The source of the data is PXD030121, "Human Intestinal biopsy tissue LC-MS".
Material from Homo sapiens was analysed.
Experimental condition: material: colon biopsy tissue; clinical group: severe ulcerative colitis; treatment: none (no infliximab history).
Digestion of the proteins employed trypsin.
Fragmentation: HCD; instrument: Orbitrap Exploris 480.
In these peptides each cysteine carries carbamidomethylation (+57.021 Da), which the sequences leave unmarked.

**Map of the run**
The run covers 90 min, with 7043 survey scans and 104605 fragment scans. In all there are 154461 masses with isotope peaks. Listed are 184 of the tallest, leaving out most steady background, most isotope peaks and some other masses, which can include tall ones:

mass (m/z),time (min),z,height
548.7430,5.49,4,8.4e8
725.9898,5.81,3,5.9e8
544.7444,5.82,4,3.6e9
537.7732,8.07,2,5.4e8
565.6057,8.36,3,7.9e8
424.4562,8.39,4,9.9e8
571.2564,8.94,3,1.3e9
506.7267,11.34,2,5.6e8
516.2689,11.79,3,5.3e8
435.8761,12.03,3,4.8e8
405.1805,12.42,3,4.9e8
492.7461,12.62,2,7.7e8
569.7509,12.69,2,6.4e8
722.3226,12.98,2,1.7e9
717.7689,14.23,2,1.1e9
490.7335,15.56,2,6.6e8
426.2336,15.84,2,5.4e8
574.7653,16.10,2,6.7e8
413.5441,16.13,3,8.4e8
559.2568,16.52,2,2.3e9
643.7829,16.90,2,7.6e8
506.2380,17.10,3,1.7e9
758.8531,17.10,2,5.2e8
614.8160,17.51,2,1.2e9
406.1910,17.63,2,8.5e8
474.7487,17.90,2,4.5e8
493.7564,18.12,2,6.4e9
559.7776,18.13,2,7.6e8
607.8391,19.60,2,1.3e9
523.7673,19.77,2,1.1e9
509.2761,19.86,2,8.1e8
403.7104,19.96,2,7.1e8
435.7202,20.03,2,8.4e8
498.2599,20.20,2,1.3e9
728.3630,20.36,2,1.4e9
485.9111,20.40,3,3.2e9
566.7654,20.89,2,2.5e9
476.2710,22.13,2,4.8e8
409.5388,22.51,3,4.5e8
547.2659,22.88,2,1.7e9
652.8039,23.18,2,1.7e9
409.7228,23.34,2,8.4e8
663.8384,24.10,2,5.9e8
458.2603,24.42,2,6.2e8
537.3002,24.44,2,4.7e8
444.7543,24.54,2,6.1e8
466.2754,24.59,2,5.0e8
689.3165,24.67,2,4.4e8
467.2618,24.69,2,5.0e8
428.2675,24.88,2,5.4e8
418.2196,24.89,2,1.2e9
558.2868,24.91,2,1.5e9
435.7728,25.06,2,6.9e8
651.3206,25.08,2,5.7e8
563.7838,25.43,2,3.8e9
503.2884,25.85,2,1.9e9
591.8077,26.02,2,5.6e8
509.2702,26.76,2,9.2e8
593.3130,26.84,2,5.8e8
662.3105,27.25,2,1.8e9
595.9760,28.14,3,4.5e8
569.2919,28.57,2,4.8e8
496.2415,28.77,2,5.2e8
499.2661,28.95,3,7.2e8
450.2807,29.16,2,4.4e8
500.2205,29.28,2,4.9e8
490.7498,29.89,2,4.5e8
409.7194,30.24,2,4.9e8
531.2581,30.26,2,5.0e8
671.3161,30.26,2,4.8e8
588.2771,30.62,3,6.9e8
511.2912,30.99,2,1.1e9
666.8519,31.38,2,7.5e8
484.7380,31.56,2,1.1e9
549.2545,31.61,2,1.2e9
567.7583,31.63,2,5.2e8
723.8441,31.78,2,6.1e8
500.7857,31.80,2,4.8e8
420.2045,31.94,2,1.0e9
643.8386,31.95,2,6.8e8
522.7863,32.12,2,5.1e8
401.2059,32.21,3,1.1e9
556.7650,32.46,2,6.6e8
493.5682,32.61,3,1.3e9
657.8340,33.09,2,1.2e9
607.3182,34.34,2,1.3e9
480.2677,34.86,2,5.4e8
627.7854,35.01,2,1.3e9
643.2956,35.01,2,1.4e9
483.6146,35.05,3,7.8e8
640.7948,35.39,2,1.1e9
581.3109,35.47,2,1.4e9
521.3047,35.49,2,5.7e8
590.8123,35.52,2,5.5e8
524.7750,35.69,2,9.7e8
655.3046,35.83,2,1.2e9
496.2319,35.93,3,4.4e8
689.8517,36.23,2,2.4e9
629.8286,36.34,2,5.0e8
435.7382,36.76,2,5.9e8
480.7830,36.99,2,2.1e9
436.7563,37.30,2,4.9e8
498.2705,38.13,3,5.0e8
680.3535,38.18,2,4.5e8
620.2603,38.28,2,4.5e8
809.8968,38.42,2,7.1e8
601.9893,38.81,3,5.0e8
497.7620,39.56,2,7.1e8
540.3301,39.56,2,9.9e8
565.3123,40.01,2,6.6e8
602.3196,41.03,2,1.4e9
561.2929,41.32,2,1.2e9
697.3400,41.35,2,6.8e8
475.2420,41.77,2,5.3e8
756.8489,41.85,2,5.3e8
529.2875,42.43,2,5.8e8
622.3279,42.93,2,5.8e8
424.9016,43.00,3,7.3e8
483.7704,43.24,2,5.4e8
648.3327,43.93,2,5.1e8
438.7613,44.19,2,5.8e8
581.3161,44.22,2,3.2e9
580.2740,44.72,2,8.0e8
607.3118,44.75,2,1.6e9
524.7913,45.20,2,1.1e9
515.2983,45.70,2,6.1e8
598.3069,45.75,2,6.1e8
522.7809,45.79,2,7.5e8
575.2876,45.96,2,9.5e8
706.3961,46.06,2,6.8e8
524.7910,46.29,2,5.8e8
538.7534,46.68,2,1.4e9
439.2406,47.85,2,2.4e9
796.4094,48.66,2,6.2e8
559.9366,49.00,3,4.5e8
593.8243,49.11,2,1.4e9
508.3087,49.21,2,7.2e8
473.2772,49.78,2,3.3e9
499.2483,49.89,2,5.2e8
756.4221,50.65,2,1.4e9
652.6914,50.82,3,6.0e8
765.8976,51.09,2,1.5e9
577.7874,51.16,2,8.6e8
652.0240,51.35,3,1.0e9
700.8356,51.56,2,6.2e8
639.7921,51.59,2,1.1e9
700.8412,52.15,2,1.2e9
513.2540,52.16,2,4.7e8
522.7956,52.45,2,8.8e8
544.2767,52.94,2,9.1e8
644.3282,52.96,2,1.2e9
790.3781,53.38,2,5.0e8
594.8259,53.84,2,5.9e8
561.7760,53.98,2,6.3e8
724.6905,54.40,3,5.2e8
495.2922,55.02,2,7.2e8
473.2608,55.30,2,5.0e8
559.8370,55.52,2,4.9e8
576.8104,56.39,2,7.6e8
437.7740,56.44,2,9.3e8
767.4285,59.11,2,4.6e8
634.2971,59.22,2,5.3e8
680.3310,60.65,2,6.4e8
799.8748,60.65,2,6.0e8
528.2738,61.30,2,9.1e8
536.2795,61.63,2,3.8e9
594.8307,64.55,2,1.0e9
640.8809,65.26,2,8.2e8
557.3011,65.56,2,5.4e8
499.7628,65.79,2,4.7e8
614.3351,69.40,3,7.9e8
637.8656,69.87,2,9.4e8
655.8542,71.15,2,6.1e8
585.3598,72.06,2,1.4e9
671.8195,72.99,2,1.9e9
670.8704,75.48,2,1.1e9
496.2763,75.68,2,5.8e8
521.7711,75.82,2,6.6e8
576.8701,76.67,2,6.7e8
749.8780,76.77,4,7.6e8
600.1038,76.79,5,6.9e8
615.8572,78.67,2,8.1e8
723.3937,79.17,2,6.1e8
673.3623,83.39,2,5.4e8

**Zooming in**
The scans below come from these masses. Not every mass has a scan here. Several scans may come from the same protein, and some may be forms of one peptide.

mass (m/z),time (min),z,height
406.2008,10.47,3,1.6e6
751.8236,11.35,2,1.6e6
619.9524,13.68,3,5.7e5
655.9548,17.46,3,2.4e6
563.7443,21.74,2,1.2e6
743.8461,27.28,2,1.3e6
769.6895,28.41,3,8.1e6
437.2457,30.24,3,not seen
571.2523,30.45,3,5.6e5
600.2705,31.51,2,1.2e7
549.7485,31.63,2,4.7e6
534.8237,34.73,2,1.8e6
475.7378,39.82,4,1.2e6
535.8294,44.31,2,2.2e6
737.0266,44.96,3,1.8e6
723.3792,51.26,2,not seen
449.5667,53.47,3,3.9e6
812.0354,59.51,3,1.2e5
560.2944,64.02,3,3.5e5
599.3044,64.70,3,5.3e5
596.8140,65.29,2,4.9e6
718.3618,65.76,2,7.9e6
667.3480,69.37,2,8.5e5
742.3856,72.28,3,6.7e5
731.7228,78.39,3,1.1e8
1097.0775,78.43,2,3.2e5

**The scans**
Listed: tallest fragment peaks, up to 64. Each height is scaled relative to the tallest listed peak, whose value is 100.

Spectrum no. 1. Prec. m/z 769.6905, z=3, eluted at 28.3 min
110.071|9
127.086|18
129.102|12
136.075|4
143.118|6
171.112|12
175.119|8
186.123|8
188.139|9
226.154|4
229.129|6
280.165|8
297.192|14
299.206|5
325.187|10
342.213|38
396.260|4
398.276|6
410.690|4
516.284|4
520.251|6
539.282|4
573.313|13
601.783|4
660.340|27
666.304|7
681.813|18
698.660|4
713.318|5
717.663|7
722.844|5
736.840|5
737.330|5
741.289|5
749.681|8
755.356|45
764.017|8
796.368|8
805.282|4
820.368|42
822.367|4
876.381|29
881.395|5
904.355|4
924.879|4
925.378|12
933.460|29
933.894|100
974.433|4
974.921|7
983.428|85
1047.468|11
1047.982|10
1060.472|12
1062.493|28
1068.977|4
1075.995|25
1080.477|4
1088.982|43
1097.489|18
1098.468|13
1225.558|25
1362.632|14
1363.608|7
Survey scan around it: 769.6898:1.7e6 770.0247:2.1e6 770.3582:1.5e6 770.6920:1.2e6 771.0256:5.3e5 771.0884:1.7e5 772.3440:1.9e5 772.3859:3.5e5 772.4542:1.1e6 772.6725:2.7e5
Putative IDs:
#1 IGK[Carbamyl]VDCTQHYELCSGNQVR: 90%
Source protein: Thioredoxin domain-containing protein 5 (TXNDC5, Q8NBS9)
Assigned peaks:
175.12  y1
516.28  y4
573.31  y5
660.34  y6
820.37  y7
410.69  y7 2+
933.46  y8
1062.49  y9
1225.56  y10
681.81  y11 2+
796.37  y13 2+
876.38  y14 2+
933.89  y15 2+
983.43  y16 2+
1068.98  y17 2+
1097.49  y18 2+
171.11  b2
342.21  b3
736.84  y12-H2O 2+
737.33  y12-NH3 2+
925.38  y15-NH3 2+
974.92  y16-NH3 2+
1060.47  y17-NH3 2+
1088.98  y18-NH3 2+
325.19  b3-NH3
539.28  b5-NH3
143.12  a2
764.02  p-NH3 3+
229.13  int. GK[Carbamyl]
110.07  Imm-H
136.08  Imm-Y

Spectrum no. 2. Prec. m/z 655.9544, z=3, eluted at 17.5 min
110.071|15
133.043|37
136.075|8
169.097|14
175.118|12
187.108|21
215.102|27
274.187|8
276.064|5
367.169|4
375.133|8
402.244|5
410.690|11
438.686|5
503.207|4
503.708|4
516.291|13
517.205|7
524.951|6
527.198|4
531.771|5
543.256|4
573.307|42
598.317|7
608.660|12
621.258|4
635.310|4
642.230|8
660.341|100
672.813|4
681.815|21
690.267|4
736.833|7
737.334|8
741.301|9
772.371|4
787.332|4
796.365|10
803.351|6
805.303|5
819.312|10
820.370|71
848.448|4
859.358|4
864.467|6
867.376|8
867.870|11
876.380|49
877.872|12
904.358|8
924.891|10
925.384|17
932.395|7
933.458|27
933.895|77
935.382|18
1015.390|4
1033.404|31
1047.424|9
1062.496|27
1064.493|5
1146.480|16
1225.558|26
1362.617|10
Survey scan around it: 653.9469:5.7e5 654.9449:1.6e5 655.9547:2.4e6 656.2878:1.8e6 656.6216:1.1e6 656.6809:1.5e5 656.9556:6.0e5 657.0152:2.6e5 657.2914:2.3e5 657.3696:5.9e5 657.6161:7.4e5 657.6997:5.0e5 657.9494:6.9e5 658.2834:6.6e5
Relative to scan 1, the neutral mass is about 341.21 Da lighter. Shared peaks include scan 1's y7 2+, y8, y9, y10, y11 2+, y13 2+, y14 2+ and y15 2+.
Putative IDs:
#1 VDCTQHYELCSGNQVR: 99%
Source protein: Thioredoxin domain-containing protein 5 (TXNDC5, Q8NBS9)
Assigned peaks:
175.12  y1
274.19  y2
402.24  y3
516.29  y4
573.31  y5
660.34  y6
820.37  y7
410.69  y7 2+
933.46  y8
1062.50  y9
1225.56  y10
1362.62  y11
681.82  y11 2+
796.37  y13 2+
876.38  y14 2+
933.90  y15 2+
215.10  b2
375.13  b3
741.30  b6
904.36  b7
1033.40  b8
517.21  b8 2+
1146.48  b9
803.35  y7-NH3
672.81  y11-H2O 2+
736.83  y12-H2O 2+
737.33  y12-NH3 2+
867.38  y14-H2O 2+
867.87  y14-NH3 2+
924.89  y15-H2O 2+
925.38  y15-NH3 2+
1015.39  b8-H2O
187.11  a2
276.06  int. DC
367.17  int. TQH
527.20  int. CTQH
543.26  int. HYEL
110.07  Imm-H
133.04  Imm-C(cam)
136.08  Imm-Y

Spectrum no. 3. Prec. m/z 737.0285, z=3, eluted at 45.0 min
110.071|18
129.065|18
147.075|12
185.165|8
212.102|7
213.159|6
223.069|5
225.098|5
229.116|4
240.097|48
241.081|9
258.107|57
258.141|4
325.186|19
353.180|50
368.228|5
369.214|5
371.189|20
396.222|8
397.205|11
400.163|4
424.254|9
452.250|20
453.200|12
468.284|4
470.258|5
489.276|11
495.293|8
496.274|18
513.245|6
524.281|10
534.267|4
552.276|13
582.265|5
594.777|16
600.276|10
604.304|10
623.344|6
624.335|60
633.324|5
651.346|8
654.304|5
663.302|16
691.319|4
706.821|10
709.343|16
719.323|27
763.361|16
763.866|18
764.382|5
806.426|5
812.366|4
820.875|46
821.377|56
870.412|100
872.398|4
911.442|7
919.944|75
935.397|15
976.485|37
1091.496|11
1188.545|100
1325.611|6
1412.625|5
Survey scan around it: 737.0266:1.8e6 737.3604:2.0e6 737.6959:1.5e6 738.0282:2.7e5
Putative IDs:
#1 EQIVVDLSHPGVSEDDQVSR: 99%
Source protein: UDP-glucose 6-dehydrogenase (UGDH, O60701)
Assigned peaks:
489.28  y4
604.30  y5
719.32  y6
935.40  y8
1091.50  y10
1188.55  y11
594.78  y11 2+
1325.61  y12
663.30  y12 2+
1412.63  y13
706.82  y13 2+
763.36  y14 2+
820.88  y15 2+
870.41  y16 2+
919.94  y17 2+
976.49  y18 2+
258.11  b2
371.19  b3
470.26  b4
654.30  y12-H2O 2+
812.37  y15-NH3 2+
911.44  y17-NH3 2+
240.10  b2-H2O
241.08  b2-NH3
353.18  b3-H2O
452.25  b4-H2O
185.17  int. IV-CO
213.16  int. IV
225.10  int. SH
229.12  int. DL
110.07  Imm-H
763.87  y14 2+ isotope
821.38  y15 2+ isotope

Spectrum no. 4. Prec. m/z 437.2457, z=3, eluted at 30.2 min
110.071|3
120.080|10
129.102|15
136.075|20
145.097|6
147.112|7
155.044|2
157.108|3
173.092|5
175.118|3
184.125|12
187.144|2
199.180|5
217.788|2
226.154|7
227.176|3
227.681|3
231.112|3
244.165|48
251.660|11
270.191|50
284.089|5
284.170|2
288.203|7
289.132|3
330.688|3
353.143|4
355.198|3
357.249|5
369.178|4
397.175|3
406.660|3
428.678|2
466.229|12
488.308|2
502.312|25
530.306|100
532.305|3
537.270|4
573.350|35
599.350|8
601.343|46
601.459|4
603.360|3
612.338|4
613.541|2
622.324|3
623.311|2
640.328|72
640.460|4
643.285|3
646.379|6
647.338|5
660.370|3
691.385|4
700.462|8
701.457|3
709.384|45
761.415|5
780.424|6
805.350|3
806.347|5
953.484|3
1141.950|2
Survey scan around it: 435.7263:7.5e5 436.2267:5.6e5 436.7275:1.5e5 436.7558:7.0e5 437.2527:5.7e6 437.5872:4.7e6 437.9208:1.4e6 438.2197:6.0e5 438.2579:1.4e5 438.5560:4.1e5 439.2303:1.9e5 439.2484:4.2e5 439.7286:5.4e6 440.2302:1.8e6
Putative IDs:
#1 RIPYAPS[Dehydrated]GEIPK: 50%
#2 RIPYAPSGE[Dehydrated]IPK: 40%
Source protein: UDP-glucose 6-dehydrogenase (UGDH, O60701)
Assigned peaks under the best match:
147.11  y1
244.17  y2
357.25  y3
612.34  y6
709.38  y7
355.20  y7 2+
780.42  y8
270.19  b2
184.13  b3 2+
530.31  b4
601.34  b5
953.48  b9
129.10  y1-H2O
226.15  y2-H2O
175.12  b3-H2O 2+
502.31  a4
573.35  a5
353.14  int. PS[Dehydrated]GE
369.18  int. S[Dehydrated]GEI
466.23  int. PS[Dehydrated]GEI
136.08  Imm-Y

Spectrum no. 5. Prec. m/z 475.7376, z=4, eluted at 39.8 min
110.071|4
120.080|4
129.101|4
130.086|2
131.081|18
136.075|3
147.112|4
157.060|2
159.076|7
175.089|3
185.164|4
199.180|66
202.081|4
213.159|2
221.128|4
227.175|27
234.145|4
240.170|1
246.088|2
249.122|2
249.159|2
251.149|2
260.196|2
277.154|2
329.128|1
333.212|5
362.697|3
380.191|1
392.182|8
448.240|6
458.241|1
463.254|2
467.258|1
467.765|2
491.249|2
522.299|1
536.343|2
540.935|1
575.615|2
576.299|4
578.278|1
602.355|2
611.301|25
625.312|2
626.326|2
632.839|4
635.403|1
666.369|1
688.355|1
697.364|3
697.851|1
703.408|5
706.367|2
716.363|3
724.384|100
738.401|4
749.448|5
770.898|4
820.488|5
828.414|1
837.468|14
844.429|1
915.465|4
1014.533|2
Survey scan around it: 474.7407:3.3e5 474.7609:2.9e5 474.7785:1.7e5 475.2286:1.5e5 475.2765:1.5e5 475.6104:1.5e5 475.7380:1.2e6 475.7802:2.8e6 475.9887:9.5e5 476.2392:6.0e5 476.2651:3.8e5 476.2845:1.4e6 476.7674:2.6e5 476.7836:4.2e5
Putative IDs:
#1 SASNFELHVAQGDHFIK: 99%
Source protein: Thioredoxin domain-containing protein 5 (TXNDC5, Q8NBS9)
Assigned peaks:
147.11  y1
260.20  y2
844.43  y7
915.47  y8
458.24  y8 2+
1014.53  y9
576.30  y10 2+
632.84  y11 2+
697.36  y12 2+
770.90  y13 2+
159.08  b2
129.10  y1-H2O
130.09  y1-NH3
688.36  y12-H2O 2+
131.08  a2
110.07  Imm-H
120.08  Imm-F

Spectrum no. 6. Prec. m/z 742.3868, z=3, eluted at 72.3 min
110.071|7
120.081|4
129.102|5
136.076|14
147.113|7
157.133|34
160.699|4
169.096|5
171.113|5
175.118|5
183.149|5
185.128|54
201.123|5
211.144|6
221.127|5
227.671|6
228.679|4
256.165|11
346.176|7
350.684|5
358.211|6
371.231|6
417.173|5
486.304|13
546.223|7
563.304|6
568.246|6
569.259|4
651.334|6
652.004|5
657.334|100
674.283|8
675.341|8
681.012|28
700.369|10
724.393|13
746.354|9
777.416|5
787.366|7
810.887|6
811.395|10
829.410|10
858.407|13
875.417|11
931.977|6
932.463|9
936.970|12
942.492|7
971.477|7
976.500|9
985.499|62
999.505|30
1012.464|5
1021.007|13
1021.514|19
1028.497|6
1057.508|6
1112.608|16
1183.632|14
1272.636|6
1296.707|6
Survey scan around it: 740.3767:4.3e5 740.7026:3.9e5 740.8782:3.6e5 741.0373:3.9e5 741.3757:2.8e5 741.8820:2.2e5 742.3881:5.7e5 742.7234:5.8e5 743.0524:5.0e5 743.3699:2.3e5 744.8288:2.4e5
Putative IDs:
#1 ALAPTW[Dioxidation]EQLALGLEHSETVK: 85%
Source protein: Thioredoxin domain-containing protein 5 (TXNDC5, Q8NBS9)
Assigned peaks:
147.11  y1
563.30  y5
700.37  y6
350.68  y6 2+
829.41  y7
942.49  y8
999.51  y9
1112.61  y10
1183.63  y11
1296.71  y12
777.42  y14 2+
936.97  y16 2+
985.50  y17 2+
657.33  y17 3+
1021.01  y18 2+
681.01  y18 3+
185.13  b2
256.17  b3
129.10  y1-H2O
811.40  y7-H2O
976.50  y17-H2O 2+
157.13  a2
169.10  int. AP
171.11  int. LG
201.12  int. TV
546.22  int. PTW[Dioxidation]E
674.28  int. PTW[Dioxidation]EQ
787.37  int. PTW[Dioxidation]EQL
110.07  Imm-H
1021.51  y18 2+ isotope

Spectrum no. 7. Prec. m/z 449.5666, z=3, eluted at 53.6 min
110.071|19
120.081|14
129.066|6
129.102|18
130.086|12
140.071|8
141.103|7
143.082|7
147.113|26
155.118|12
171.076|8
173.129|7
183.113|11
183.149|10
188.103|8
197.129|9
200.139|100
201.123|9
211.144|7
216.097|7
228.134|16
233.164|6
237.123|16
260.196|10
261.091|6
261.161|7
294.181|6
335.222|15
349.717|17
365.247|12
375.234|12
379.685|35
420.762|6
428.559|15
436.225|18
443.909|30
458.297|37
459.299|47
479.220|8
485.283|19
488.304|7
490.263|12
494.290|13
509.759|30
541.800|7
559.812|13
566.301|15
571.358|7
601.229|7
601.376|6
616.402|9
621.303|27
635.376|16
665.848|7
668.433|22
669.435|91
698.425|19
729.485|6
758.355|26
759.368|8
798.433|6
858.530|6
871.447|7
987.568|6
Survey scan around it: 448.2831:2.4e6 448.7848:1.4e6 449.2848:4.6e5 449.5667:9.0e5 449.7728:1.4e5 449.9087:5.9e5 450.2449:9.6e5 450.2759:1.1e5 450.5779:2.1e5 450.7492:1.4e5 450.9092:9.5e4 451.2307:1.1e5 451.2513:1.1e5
Putative IDs:
#1 [Gln->pyro-Glu]-QTM[Oxidation]EELKDLLK: 90%
Source protein: Hepatocyte growth factor-regulated tyrosine kinase substrate (HGS, O14964)
Assigned peaks:
147.11  y1
260.20  y2
488.30  y4
616.40  y5
729.49  y6
365.25  y6 2+
858.53  y7
987.57  y8
494.29  y8 2+
129.10  y1-H2O
130.09  y1-NH3
420.76  y7-H2O 2+
485.28  y8-H2O 2+

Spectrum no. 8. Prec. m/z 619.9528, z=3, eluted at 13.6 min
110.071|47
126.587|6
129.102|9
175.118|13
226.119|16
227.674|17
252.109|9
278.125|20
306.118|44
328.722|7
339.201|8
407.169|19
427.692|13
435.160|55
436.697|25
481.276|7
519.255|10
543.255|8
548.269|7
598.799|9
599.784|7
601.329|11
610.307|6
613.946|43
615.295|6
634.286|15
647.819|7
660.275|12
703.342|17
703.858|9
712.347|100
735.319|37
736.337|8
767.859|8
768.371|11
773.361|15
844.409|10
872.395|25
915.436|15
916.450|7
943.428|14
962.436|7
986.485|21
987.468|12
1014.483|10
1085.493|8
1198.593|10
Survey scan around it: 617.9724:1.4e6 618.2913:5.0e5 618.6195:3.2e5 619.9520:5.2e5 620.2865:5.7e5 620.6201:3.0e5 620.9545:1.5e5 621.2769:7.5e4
Putative IDs:
#1 [Gln->pyro-Glu]-QGHEPQLAAAHTDGASER: 99%
Source protein: V-type proton ATPase 116 kDa subunit a 3 (TCIRG1, Q13488)
Assigned peaks:
175.12  y1
519.26  y5
634.29  y6
735.32  y7
872.40  y8
436.70  y8 2+
943.43  y9
1085.49  y11
543.26  y11 2+
1198.59  y12
599.78  y12 2+
712.35  y14 2+
306.12  b3
435.16  b4
660.28  b6
773.36  b7
844.41  b8
915.44  b9
986.49  b10
427.69  y8-H2O 2+
703.34  y14-H2O 2+
767.86  y15-H2O 2+
768.37  y15-NH3 2+
278.13  a3
407.17  a4
613.95  p-H2O 3+
226.12  int. PQ
481.28  int. PQLAA
110.07  Imm-H

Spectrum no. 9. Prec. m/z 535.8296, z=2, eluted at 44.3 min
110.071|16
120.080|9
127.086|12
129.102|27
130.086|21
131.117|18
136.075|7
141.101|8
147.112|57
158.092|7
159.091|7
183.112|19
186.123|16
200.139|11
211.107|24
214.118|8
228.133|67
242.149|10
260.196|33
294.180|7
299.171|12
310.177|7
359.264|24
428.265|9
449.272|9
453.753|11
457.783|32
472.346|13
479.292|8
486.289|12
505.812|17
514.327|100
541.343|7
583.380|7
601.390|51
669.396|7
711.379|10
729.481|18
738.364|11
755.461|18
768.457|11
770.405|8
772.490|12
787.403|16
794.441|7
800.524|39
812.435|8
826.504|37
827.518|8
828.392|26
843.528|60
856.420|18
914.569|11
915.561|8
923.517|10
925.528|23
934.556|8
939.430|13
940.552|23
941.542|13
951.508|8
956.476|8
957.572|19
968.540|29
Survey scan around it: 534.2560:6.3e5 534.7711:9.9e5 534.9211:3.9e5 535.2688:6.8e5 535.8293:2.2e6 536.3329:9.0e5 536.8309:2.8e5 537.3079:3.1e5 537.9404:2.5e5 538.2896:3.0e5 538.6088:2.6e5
Putative IDs:
#1 LNAK[Carbamyl]EIVLK: 90%
Source protein: Succinate--CoA ligase [GDP-forming] subunit beta, mitochondrial (SUCLG2, Q96I99)
Assigned peaks:
147.11  y1
260.20  y2
359.26  y3
472.35  y4
601.39  y5
772.49  y6
843.53  y7
957.57  y8
479.29  y8 2+
228.13  b2
299.17  b3
129.10  y1-H2O
130.09  y1-NH3
583.38  y5-H2O
755.46  y6-NH3
826.50  y7-NH3
940.55  y8-NH3
211.11  b2-NH3
794.44  b7-NH3
200.14  a2

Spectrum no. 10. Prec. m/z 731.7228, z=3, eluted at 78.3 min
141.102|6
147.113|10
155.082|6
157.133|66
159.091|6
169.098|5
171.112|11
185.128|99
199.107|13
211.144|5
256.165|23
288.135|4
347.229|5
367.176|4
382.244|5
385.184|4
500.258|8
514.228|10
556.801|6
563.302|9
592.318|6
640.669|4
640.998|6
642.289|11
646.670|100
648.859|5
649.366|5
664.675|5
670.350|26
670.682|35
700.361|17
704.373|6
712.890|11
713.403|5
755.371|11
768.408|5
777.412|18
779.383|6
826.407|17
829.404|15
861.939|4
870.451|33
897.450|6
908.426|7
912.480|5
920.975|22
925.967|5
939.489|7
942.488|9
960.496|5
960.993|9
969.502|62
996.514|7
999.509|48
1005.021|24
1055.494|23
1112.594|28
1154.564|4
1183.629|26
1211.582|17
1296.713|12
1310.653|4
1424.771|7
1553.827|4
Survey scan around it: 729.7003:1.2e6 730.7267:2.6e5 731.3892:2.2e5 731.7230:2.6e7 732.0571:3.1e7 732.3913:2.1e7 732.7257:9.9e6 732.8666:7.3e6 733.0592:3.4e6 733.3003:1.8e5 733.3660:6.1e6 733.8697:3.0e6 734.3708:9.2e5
Relative to scan 6, the neutral mass is about 31.99 Da lighter. Recurring here: scan 6's y6, y7, y8, y9, y10, y11, y12 and y14 2+. Moved by the same mass, divided by the ion's charge: that scan's y16 2+ to 920.98, y17 2+ to 969.50, y17 3+ to 646.67, y18 2+ to 1005.02, y18 3+ to 670.35.
Putative IDs:
#1 ALAPTWEQLALGLEHSETVK: 99%
Source protein: Thioredoxin domain-containing protein 5 (TXNDC5, Q8NBS9)
Assigned peaks:
147.11  y1
347.23  y3
563.30  y5
700.36  y6
829.40  y7
942.49  y8
999.51  y9
500.26  y9 2+
1112.59  y10
556.80  y10 2+
1183.63  y11
592.32  y11 2+
1296.71  y12
648.86  y12 2+
1424.77  y13
712.89  y13 2+
1553.83  y14
777.41  y14 2+
870.45  y15 2+
920.98  y16 2+
969.50  y17 2+
646.67  y17 3+
1005.02  y18 2+
670.35  y18 3+
185.13  b2
256.17  b3
897.45  b8
704.37  y13-NH3 2+
768.41  y14-H2O 2+
861.94  y15-NH3 2+
960.50  y17-H2O 2+
960.99  y17-NH3 2+
996.51  y18-NH3 2+
157.13  a2
141.10  int. AP-CO
169.10  int. AP
171.11  int. LG
199.11  int. PT
288.14  int. TW
367.18  int. PTW-H2O
385.18  int. PTW
514.23  int. PTWE
642.29  int. PTWEQ
755.37  int. PTWEQL
159.09  Imm-W
649.37  y12 2+ isotope
670.68  y18 3+ isotope

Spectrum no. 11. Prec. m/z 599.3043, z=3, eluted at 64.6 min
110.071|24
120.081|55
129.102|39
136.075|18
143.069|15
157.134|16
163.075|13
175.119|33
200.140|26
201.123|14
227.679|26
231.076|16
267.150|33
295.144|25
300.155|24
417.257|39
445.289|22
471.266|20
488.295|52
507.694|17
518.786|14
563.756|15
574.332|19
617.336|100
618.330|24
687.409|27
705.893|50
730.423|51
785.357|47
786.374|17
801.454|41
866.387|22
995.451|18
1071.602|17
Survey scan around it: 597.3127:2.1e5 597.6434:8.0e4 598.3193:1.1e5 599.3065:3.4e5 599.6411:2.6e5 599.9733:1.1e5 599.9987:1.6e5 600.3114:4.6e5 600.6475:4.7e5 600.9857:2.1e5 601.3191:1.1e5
Putative IDs:
#1 FFVADTANEALEAAK[Carbamyl]R: 40%
Source protein: Succinate--CoA ligase [GDP-forming] subunit beta, mitochondrial (SUCLG2, Q96I99), if the peptide is right
Assigned peaks:
175.12  y1
417.26  y3
488.30  y4
617.34  y5
730.42  y6
801.45  y7
295.14  b2
995.45  b9
471.27  y4-NH3
267.15  a2
120.08  Imm-F

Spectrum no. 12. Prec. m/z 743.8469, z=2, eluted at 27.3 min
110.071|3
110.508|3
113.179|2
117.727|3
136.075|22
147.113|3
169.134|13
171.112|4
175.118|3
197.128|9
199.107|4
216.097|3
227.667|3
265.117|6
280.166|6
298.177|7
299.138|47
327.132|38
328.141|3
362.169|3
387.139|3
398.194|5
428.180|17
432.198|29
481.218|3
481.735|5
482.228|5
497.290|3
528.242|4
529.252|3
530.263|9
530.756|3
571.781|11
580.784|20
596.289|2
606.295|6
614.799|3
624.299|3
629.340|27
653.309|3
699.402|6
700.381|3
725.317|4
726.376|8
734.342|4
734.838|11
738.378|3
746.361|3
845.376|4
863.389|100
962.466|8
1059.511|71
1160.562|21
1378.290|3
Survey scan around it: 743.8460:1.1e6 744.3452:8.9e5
Putative IDs:
#1 YYTPVPCESATAK: 90%
Source protein: Signal transducer and activator of transcription 5B (STAT5B, P51692)
Assigned peaks:
147.11  y1
863.39  y8
432.20  y8 2+
962.47  y9
481.74  y9 2+
1059.51  y10
530.26  y10 2+
1160.56  y11
580.78  y11 2+
327.13  b2
428.18  b3
624.30  b5
845.38  y8-H2O
571.78  y11-H2O 2+
653.31  y12-H2O 2+
606.30  b5-H2O
299.14  a2
734.84  p-H2O 2+
169.13  int. PV-CO
171.11  int. TP-CO
197.13  int. PV
199.11  int. TP
265.12  int. YT
280.17  int. TPV-H2O
298.18  int. TPV
362.17  int. YTP
136.08  Imm-Y

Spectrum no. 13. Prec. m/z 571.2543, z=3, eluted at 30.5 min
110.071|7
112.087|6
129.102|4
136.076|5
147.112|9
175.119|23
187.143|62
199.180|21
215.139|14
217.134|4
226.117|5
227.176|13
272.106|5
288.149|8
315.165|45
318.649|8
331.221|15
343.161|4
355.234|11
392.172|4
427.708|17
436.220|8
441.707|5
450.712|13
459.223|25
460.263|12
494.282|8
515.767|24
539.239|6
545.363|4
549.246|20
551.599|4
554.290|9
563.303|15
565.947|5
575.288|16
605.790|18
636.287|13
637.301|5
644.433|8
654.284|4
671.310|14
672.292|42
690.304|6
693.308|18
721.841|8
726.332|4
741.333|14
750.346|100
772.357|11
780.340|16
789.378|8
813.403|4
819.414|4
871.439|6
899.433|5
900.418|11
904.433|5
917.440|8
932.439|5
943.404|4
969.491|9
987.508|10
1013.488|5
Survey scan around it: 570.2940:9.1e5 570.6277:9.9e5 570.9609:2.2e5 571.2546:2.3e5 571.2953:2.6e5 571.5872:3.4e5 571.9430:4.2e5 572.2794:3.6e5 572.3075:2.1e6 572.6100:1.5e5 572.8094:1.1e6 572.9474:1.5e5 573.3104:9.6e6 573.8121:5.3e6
Putative IDs:
#1 RLDDDGPYSGPFCGR: 99%
Source protein: SAM domain-containing protein SAMSN-1 (SAMSN1, Q9NSI8)
Assigned peaks:
175.12  y1
392.17  y3
539.24  y4
636.29  y5
318.65  y5 2+
693.31  y6
780.34  y7
943.40  y8
549.25  y10 2+
672.29  b6
654.28  b6-H2O
112.09  Imm-R-NH3
136.08  Imm-Y

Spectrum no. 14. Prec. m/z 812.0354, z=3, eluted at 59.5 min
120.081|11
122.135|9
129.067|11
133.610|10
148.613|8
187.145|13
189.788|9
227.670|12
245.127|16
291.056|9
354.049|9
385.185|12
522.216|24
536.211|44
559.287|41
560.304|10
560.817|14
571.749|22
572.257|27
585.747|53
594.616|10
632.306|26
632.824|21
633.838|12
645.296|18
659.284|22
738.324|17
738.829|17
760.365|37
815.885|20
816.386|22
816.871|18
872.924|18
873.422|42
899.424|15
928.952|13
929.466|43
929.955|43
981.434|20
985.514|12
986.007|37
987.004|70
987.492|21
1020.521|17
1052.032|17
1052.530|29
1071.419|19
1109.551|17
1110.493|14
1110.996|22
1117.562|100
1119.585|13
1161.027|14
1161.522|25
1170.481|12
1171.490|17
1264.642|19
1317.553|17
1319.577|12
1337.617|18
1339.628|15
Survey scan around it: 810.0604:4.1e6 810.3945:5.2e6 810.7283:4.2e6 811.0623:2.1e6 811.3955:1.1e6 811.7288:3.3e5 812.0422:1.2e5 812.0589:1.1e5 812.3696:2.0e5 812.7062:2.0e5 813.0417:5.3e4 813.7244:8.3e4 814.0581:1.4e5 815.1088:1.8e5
Putative IDs:
#1 ITDCFHCHVFPFLQQEEAR: 99%
Source protein: V-type proton ATPase 116 kDa subunit a 3 (TCIRG1, Q13488)
Assigned peaks:
632.31  y5
760.37  y6
1020.52  y8
1117.56  y9
559.29  y9 2+
1264.64  y10
632.82  y10 2+
899.42  y14 2+
1110.49  y17 2+
1161.03  y18 2+
1071.42  b8
536.21  b8 2+
1170.48  b9
585.75  b9 2+
1317.55  b10
659.28  b10 2+
187.15  a2
120.08  Imm-F
1111.00  y17 2+ isotope
1161.52  y18 2+ isotope
1171.49  b9 isotope

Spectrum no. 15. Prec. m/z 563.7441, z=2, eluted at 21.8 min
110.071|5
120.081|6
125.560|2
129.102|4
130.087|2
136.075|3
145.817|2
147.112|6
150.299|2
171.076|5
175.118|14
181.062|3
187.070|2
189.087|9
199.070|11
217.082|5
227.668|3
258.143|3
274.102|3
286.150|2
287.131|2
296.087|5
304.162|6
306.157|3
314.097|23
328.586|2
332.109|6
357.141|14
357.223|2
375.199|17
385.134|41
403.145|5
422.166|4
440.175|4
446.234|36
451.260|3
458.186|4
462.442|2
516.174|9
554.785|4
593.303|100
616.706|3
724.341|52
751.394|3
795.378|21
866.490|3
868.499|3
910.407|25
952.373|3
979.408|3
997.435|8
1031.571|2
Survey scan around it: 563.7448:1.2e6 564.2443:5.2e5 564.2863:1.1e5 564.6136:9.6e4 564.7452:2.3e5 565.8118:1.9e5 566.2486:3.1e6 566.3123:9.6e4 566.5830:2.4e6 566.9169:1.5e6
Putative IDs:
#1 ESDAMFAAER: 99%
Source protein: Hepatocyte growth factor-regulated tyrosine kinase substrate (HGS, O14964)
Assigned peaks:
175.12  y1
304.16  y2
375.20  y3
446.23  y4
593.30  y5
724.34  y6
795.38  y7
910.41  y8
997.44  y9
217.08  b2
332.11  b3
403.15  b4
952.37  b9
286.15  y2-H2O
287.13  y2-NH3
199.07  b2-H2O
314.10  b3-H2O
385.13  b4-H2O
516.17  b5-H2O
189.09  a2
187.07  int. DA
274.10  int. SDA
120.08  Imm-F

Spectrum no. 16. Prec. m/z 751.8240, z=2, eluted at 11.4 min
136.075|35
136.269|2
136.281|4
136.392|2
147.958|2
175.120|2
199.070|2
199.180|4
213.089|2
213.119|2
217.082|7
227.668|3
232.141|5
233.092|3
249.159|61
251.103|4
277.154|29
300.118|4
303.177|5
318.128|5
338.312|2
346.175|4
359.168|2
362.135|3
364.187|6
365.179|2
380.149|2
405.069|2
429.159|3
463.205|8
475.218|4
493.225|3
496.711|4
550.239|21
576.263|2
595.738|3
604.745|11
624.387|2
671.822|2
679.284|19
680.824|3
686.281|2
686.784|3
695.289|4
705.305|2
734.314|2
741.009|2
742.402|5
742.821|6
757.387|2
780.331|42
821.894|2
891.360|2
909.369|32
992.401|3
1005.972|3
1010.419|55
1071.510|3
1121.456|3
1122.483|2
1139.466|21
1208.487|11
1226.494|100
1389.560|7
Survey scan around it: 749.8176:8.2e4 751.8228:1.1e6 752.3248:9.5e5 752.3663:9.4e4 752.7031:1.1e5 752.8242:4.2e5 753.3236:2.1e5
Putative IDs:
#1 LYSETETESCAGR: 99%
Source protein: Scavenger receptor cysteine-rich type 1 protein M160 (CD163L1, Q9NR16)
Assigned peaks:
175.12  y1
232.14  y2
303.18  y3
463.21  y4
550.24  y5
679.28  y6
780.33  y7
909.37  y8
1010.42  y9
1139.47  y10
1226.49  y11
1389.56  y12
695.29  y12 2+
277.15  b2
364.19  b3
493.23  b4
891.36  y8-H2O
992.40  y9-H2O
496.71  y9-H2O 2+
1121.46  y10-H2O
1208.49  y11-H2O
604.75  y11-H2O 2+
686.28  y12-H2O 2+
346.18  b3-H2O
475.22  b4-H2O
576.26  b5-H2O
705.31  b6-H2O
249.16  a2
742.82  p-H2O 2+
199.07  int. SE-H2O
217.08  int. SE
233.09  int. YS-H2O
251.10  int. YS
300.12  int. SET-H2O
318.13  int. SET
136.08  Imm-Y
686.78  y12-H2O 2+ isotope

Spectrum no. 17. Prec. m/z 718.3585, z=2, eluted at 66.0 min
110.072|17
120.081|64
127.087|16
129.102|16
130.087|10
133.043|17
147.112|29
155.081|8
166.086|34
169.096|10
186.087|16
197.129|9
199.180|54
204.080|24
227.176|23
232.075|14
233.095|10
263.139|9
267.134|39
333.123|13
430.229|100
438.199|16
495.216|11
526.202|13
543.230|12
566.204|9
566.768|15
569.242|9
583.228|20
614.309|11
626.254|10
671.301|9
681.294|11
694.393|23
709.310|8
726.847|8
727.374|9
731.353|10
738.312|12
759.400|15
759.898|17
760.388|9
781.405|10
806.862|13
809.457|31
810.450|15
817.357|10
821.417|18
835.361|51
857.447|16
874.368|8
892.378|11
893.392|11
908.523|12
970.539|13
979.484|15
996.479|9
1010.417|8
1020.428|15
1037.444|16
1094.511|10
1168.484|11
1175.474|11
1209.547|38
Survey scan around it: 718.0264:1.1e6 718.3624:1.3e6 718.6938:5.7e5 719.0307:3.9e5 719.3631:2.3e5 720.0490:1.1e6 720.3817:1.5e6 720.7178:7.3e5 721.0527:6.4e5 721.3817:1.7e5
Putative IDs:
#1 LLDDGTFMIPGEK: 99%
Source protein: Hematopoietic SH2 domain-containing protein (HSH2D, Q96JZ2)
Assigned peaks:
147.11  y1
430.23  y4
821.42  y7
979.48  y9
1094.51  y10
1209.55  y11
227.18  b2
893.39  b8
129.10  y1-H2O
130.09  y1-NH3
199.18  a2
120.08  Imm-F

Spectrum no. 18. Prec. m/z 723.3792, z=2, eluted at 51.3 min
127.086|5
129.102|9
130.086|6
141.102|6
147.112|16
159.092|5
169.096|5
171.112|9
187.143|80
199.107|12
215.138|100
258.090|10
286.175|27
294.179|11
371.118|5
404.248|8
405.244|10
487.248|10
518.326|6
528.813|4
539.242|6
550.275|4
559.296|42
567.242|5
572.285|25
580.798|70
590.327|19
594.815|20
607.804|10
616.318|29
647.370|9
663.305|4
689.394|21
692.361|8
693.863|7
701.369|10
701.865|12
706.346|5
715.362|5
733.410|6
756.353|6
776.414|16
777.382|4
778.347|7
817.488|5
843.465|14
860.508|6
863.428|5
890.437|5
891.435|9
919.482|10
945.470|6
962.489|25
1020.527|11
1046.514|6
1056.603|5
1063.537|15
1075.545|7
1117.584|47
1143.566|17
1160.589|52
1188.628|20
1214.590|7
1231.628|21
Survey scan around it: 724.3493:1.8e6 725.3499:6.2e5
Putative IDs:
#1 TLAPTWEELSK[Carbamyl]K: 85%
Source protein: Thioredoxin domain-containing protein 5 (TXNDC5, Q8NBS9)
Assigned peaks:
147.11  y1
405.24  y3
518.33  y4
647.37  y5
776.41  y6
962.49  y7
1063.54  y8
1160.59  y9
580.80  y9 2+
1231.63  y10
616.32  y10 2+
215.14  b2
286.18  b3
129.10  y1-H2O
130.09  y1-NH3
945.47  y7-NH3
1046.51  y8-NH3
1143.57  y9-NH3
572.29  y9-NH3 2+
1214.59  y10-NH3
607.80  y10-NH3 2+
187.14  a2
141.10  int. AP-CO
169.10  int. AP
171.11  int. PT-CO
199.11  int. PT
756.35  int. PTWEEL
159.09  Imm-W

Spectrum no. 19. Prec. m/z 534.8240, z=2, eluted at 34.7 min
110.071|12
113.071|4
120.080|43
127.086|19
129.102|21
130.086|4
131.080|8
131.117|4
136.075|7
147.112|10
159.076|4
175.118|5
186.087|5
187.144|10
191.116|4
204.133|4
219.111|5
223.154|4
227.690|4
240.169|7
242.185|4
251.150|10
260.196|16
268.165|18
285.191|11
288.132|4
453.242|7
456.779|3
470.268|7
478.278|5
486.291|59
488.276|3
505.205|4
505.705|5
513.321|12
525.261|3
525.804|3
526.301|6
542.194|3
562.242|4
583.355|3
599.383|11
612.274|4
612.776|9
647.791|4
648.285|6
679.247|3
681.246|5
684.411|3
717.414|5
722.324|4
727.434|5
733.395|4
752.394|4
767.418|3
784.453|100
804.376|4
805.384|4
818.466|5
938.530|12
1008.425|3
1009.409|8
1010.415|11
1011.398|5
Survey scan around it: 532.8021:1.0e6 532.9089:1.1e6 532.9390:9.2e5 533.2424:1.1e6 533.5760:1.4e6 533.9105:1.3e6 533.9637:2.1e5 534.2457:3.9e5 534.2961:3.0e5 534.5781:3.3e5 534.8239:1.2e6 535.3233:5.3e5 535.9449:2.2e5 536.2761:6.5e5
Putative IDs:
#1 LK[Carbamyl]GQIPEIK: 90%
Source protein: Prefoldin subunit 3 (VBP1, P61758)
Assigned peaks:
147.11  y1
260.20  y2
486.29  y4
727.43  y6
784.45  y7
478.28  y8 2+
285.19  b2
470.27  b4
583.36  b5
129.10  y1-H2O
130.09  y1-NH3
242.19  y2-H2O
938.53  y8-NH3
268.17  b2-NH3
453.24  b4-NH3
186.09  int. GQ

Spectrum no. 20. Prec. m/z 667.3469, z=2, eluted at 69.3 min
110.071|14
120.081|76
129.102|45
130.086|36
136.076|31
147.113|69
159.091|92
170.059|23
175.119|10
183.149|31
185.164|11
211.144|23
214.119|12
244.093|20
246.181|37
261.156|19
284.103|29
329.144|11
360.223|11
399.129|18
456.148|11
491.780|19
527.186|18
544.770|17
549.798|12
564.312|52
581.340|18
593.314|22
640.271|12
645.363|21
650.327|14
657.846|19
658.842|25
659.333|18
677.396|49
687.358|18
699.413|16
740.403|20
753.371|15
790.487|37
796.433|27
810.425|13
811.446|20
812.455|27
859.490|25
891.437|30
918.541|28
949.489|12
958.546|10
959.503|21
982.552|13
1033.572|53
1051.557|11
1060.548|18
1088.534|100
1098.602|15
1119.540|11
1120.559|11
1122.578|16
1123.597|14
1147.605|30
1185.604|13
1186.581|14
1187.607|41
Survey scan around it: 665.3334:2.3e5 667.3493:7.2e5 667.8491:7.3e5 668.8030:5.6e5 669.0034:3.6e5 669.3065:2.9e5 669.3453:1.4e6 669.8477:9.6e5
Putative IDs:
#1 WNDGAILGFVNK: 99%
Source protein: Signal transducer and activator of transcription 5B (STAT5B, P51692) (or a close relative)
Assigned peaks:
147.11  y1
261.16  y2
360.22  y3
564.31  y5
677.40  y6
790.49  y7
918.54  y9
1033.57  y10
1147.61  y11
1187.61  b11
129.10  y1-H2O
130.09  y1-NH3
284.10  b2-NH3
399.13  b3-NH3
456.15  b4-NH3
527.19  b5-NH3
640.27  b6-NH3
753.37  b7-NH3
658.84  p-NH3 2+
214.12  int. VN
244.09  int. DGA
120.08  Imm-F
159.09  Imm-W

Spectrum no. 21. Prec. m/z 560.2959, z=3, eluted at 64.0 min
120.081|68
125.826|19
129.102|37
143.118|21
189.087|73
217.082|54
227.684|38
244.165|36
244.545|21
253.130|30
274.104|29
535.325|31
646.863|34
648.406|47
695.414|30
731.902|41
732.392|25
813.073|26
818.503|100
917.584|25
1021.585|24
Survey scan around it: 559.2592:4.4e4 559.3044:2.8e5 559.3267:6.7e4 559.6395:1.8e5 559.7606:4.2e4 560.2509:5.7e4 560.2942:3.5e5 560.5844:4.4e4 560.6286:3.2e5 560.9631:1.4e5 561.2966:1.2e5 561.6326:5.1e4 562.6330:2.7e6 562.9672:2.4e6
Putative IDs:
#1 SEGIDEMVGIIYKPK: 99%
Source protein: U5 small nuclear ribonucleoprotein 200 kDa helicase (SNRNP200, O75643)
Assigned peaks:
244.17  y2
535.33  y4
648.41  y5
818.50  y7
917.58  y8
731.90  y13 2+
217.08  b2
274.10  b3
129.10  y1-H2O
189.09  a2

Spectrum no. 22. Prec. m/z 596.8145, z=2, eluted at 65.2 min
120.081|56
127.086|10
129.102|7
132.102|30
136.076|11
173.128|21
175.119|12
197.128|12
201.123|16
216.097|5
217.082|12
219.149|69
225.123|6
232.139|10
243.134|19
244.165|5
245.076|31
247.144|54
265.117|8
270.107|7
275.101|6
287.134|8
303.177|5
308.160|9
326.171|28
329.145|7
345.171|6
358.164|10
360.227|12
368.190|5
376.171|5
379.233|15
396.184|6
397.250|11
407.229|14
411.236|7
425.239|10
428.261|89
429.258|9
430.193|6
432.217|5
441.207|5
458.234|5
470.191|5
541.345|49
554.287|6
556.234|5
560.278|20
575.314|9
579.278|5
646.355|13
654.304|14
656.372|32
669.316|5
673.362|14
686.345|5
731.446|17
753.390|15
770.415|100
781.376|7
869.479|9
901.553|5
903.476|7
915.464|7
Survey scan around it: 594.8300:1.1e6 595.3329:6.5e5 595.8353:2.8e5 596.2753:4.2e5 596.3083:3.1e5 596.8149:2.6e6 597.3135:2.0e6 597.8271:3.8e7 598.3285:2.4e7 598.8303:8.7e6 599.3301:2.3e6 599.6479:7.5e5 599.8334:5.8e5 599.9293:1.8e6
Putative IDs:
#1 FVLSQAK[Carbamyl]DEL: 90%
Source protein: Thioredoxin domain-containing protein 5 (TXNDC5, Q8NBS9)
Assigned peaks:
132.10  y1
376.17  y3
247.14  b2
360.23  b3
575.31  b5
646.36  b6
243.13  y2-H2O
358.16  y3-H2O
915.46  b8-NH3
458.23  b8-NH3 2+
219.15  a2
287.13  int. SQA
120.08  Imm-F

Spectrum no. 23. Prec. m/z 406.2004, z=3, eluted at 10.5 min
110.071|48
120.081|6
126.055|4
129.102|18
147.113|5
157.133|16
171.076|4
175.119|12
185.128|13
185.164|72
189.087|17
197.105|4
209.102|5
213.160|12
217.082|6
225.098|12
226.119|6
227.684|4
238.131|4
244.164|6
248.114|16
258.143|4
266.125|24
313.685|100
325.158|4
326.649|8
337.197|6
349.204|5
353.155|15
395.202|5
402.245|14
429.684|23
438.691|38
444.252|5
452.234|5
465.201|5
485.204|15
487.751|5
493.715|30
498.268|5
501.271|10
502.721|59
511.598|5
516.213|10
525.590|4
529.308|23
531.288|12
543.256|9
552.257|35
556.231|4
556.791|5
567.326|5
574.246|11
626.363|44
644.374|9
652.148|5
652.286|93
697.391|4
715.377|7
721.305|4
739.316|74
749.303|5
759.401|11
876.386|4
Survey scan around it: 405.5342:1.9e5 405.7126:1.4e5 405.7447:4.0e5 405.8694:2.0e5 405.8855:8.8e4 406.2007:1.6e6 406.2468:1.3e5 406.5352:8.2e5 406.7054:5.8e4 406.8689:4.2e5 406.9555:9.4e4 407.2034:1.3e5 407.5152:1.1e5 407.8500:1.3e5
Putative IDs:
#1 LVGAHSPCYGR: 99%
Source protein: Scavenger receptor cysteine-rich type 1 protein M160 (CD163L1, Q9NR16)
Assigned peaks:
175.12  y1
395.20  y3
652.29  y5
326.65  y5 2+
739.32  y6
876.39  y7
438.69  y7 2+
502.72  y9 2+
552.26  y10 2+
213.16  b2
721.31  y6-H2O
429.68  y7-H2O 2+
465.20  y8-H2O 2+
493.72  y9-H2O 2+
543.26  y10-H2O 2+
185.16  a2
197.11  int. HS-CO
209.10  int. AH
225.10  int. HS
266.13  int. GAH
353.16  int. GAHS
110.07  Imm-H

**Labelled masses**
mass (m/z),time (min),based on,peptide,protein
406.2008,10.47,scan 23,LVGAHSPCYGR,CD163L1
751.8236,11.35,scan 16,LYSETETESCAGR,CD163L1
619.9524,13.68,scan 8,[Gln->pyro-Glu]-QGHEPQLAAAHTDGASER,TCIRG1
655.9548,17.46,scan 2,VDCTQHYELCSGNQVR,TXNDC5
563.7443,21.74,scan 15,ESDAMFAAER,HGS
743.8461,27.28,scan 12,YYTPVPCESATAK,STAT5B
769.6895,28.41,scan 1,IGK[Carbamyl]VDCTQHYELCSGNQVR,TXNDC5
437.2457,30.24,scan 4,RIPYAPS[Dehydrated]GEIPK (site uncertain),UGDH
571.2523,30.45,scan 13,RLDDDGPYSGPFCGR,SAMSN1
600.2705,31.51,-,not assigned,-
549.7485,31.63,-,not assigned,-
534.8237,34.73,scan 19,LK[Carbamyl]GQIPEIK,VBP1
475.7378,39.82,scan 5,SASNFELHVAQGDHFIK,TXNDC5
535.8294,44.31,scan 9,LNAK[Carbamyl]EIVLK,SUCLG2
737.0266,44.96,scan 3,EQIVVDLSHPGVSEDDQVSR,UGDH
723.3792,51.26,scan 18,TLAPTWEELSK[Carbamyl]K,TXNDC5
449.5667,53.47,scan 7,[Gln->pyro-Glu]-QTM[Oxidation]EELKDLLK,HGS
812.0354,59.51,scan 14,ITDCFHCHVFPFLQQEEAR,TCIRG1
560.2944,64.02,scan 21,SEGIDEMVGIIYKPK,SNRNP200
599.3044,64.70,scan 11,FFVADTANEALEAAK[Carbamyl]R (only a guess),"SUCLG2, if the peptide is right"
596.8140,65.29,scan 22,FVLSQAK[Carbamyl]DEL,TXNDC5
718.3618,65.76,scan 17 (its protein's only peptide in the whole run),LLDDGTFMIPGEK,HSH2D (rests on one peptide)
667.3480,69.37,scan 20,WNDGAILGFVNK,STAT5B (or a close relative)
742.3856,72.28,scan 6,ALAPTW[Dioxidation]EQLALGLEHSETVK,TXNDC5
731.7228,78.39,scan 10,ALAPTWEQLALGLEHSETVK,TXNDC5
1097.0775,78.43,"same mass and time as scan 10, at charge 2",ALAPTWEQLALGLEHSETVK,TXNDC5

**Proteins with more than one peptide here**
- Scans 1, 2, 5, 6, 10, 18 and 22: 6 peptides of Thioredoxin domain-containing protein 5 (TXNDC5, Q8NBS9). These scans cover residues 195-211, 222-260, 355-366 and 423-432 of its 432 residues.
- Scans 3 and 4: 2 peptides of UDP-glucose 6-dehydrogenase (UGDH, O60701). These scans cover residues 374-393 and 470-481 of its 494 residues.
- Scans 7 and 15: 2 peptides of Hepatocyte growth factor-regulated tyrosine kinase substrate (HGS, O14964). These scans cover residues 87-97 and 147-156 of its 777 residues.
- Scans 8 and 14: 2 peptides of V-type proton ATPase 116 kDa subunit a 3 (TCIRG1, Q13488). These scans cover residues 134-151 and 235-253 of its 830 residues.
- Scans 12 and 20: 2 peptides of Signal transducer and activator of transcription 5B (STAT5B, P51692). These scans cover residues 589-600 and 682-694 of its 787 residues. 1 of the peptides could also come from a close relative.
- Scans 16 and 23: 2 peptides of Scavenger receptor cysteine-rich type 1 protein M160 (CD163L1, Q9NR16). These scans cover residues 478-488 and 1143-1155 of its 1453 residues.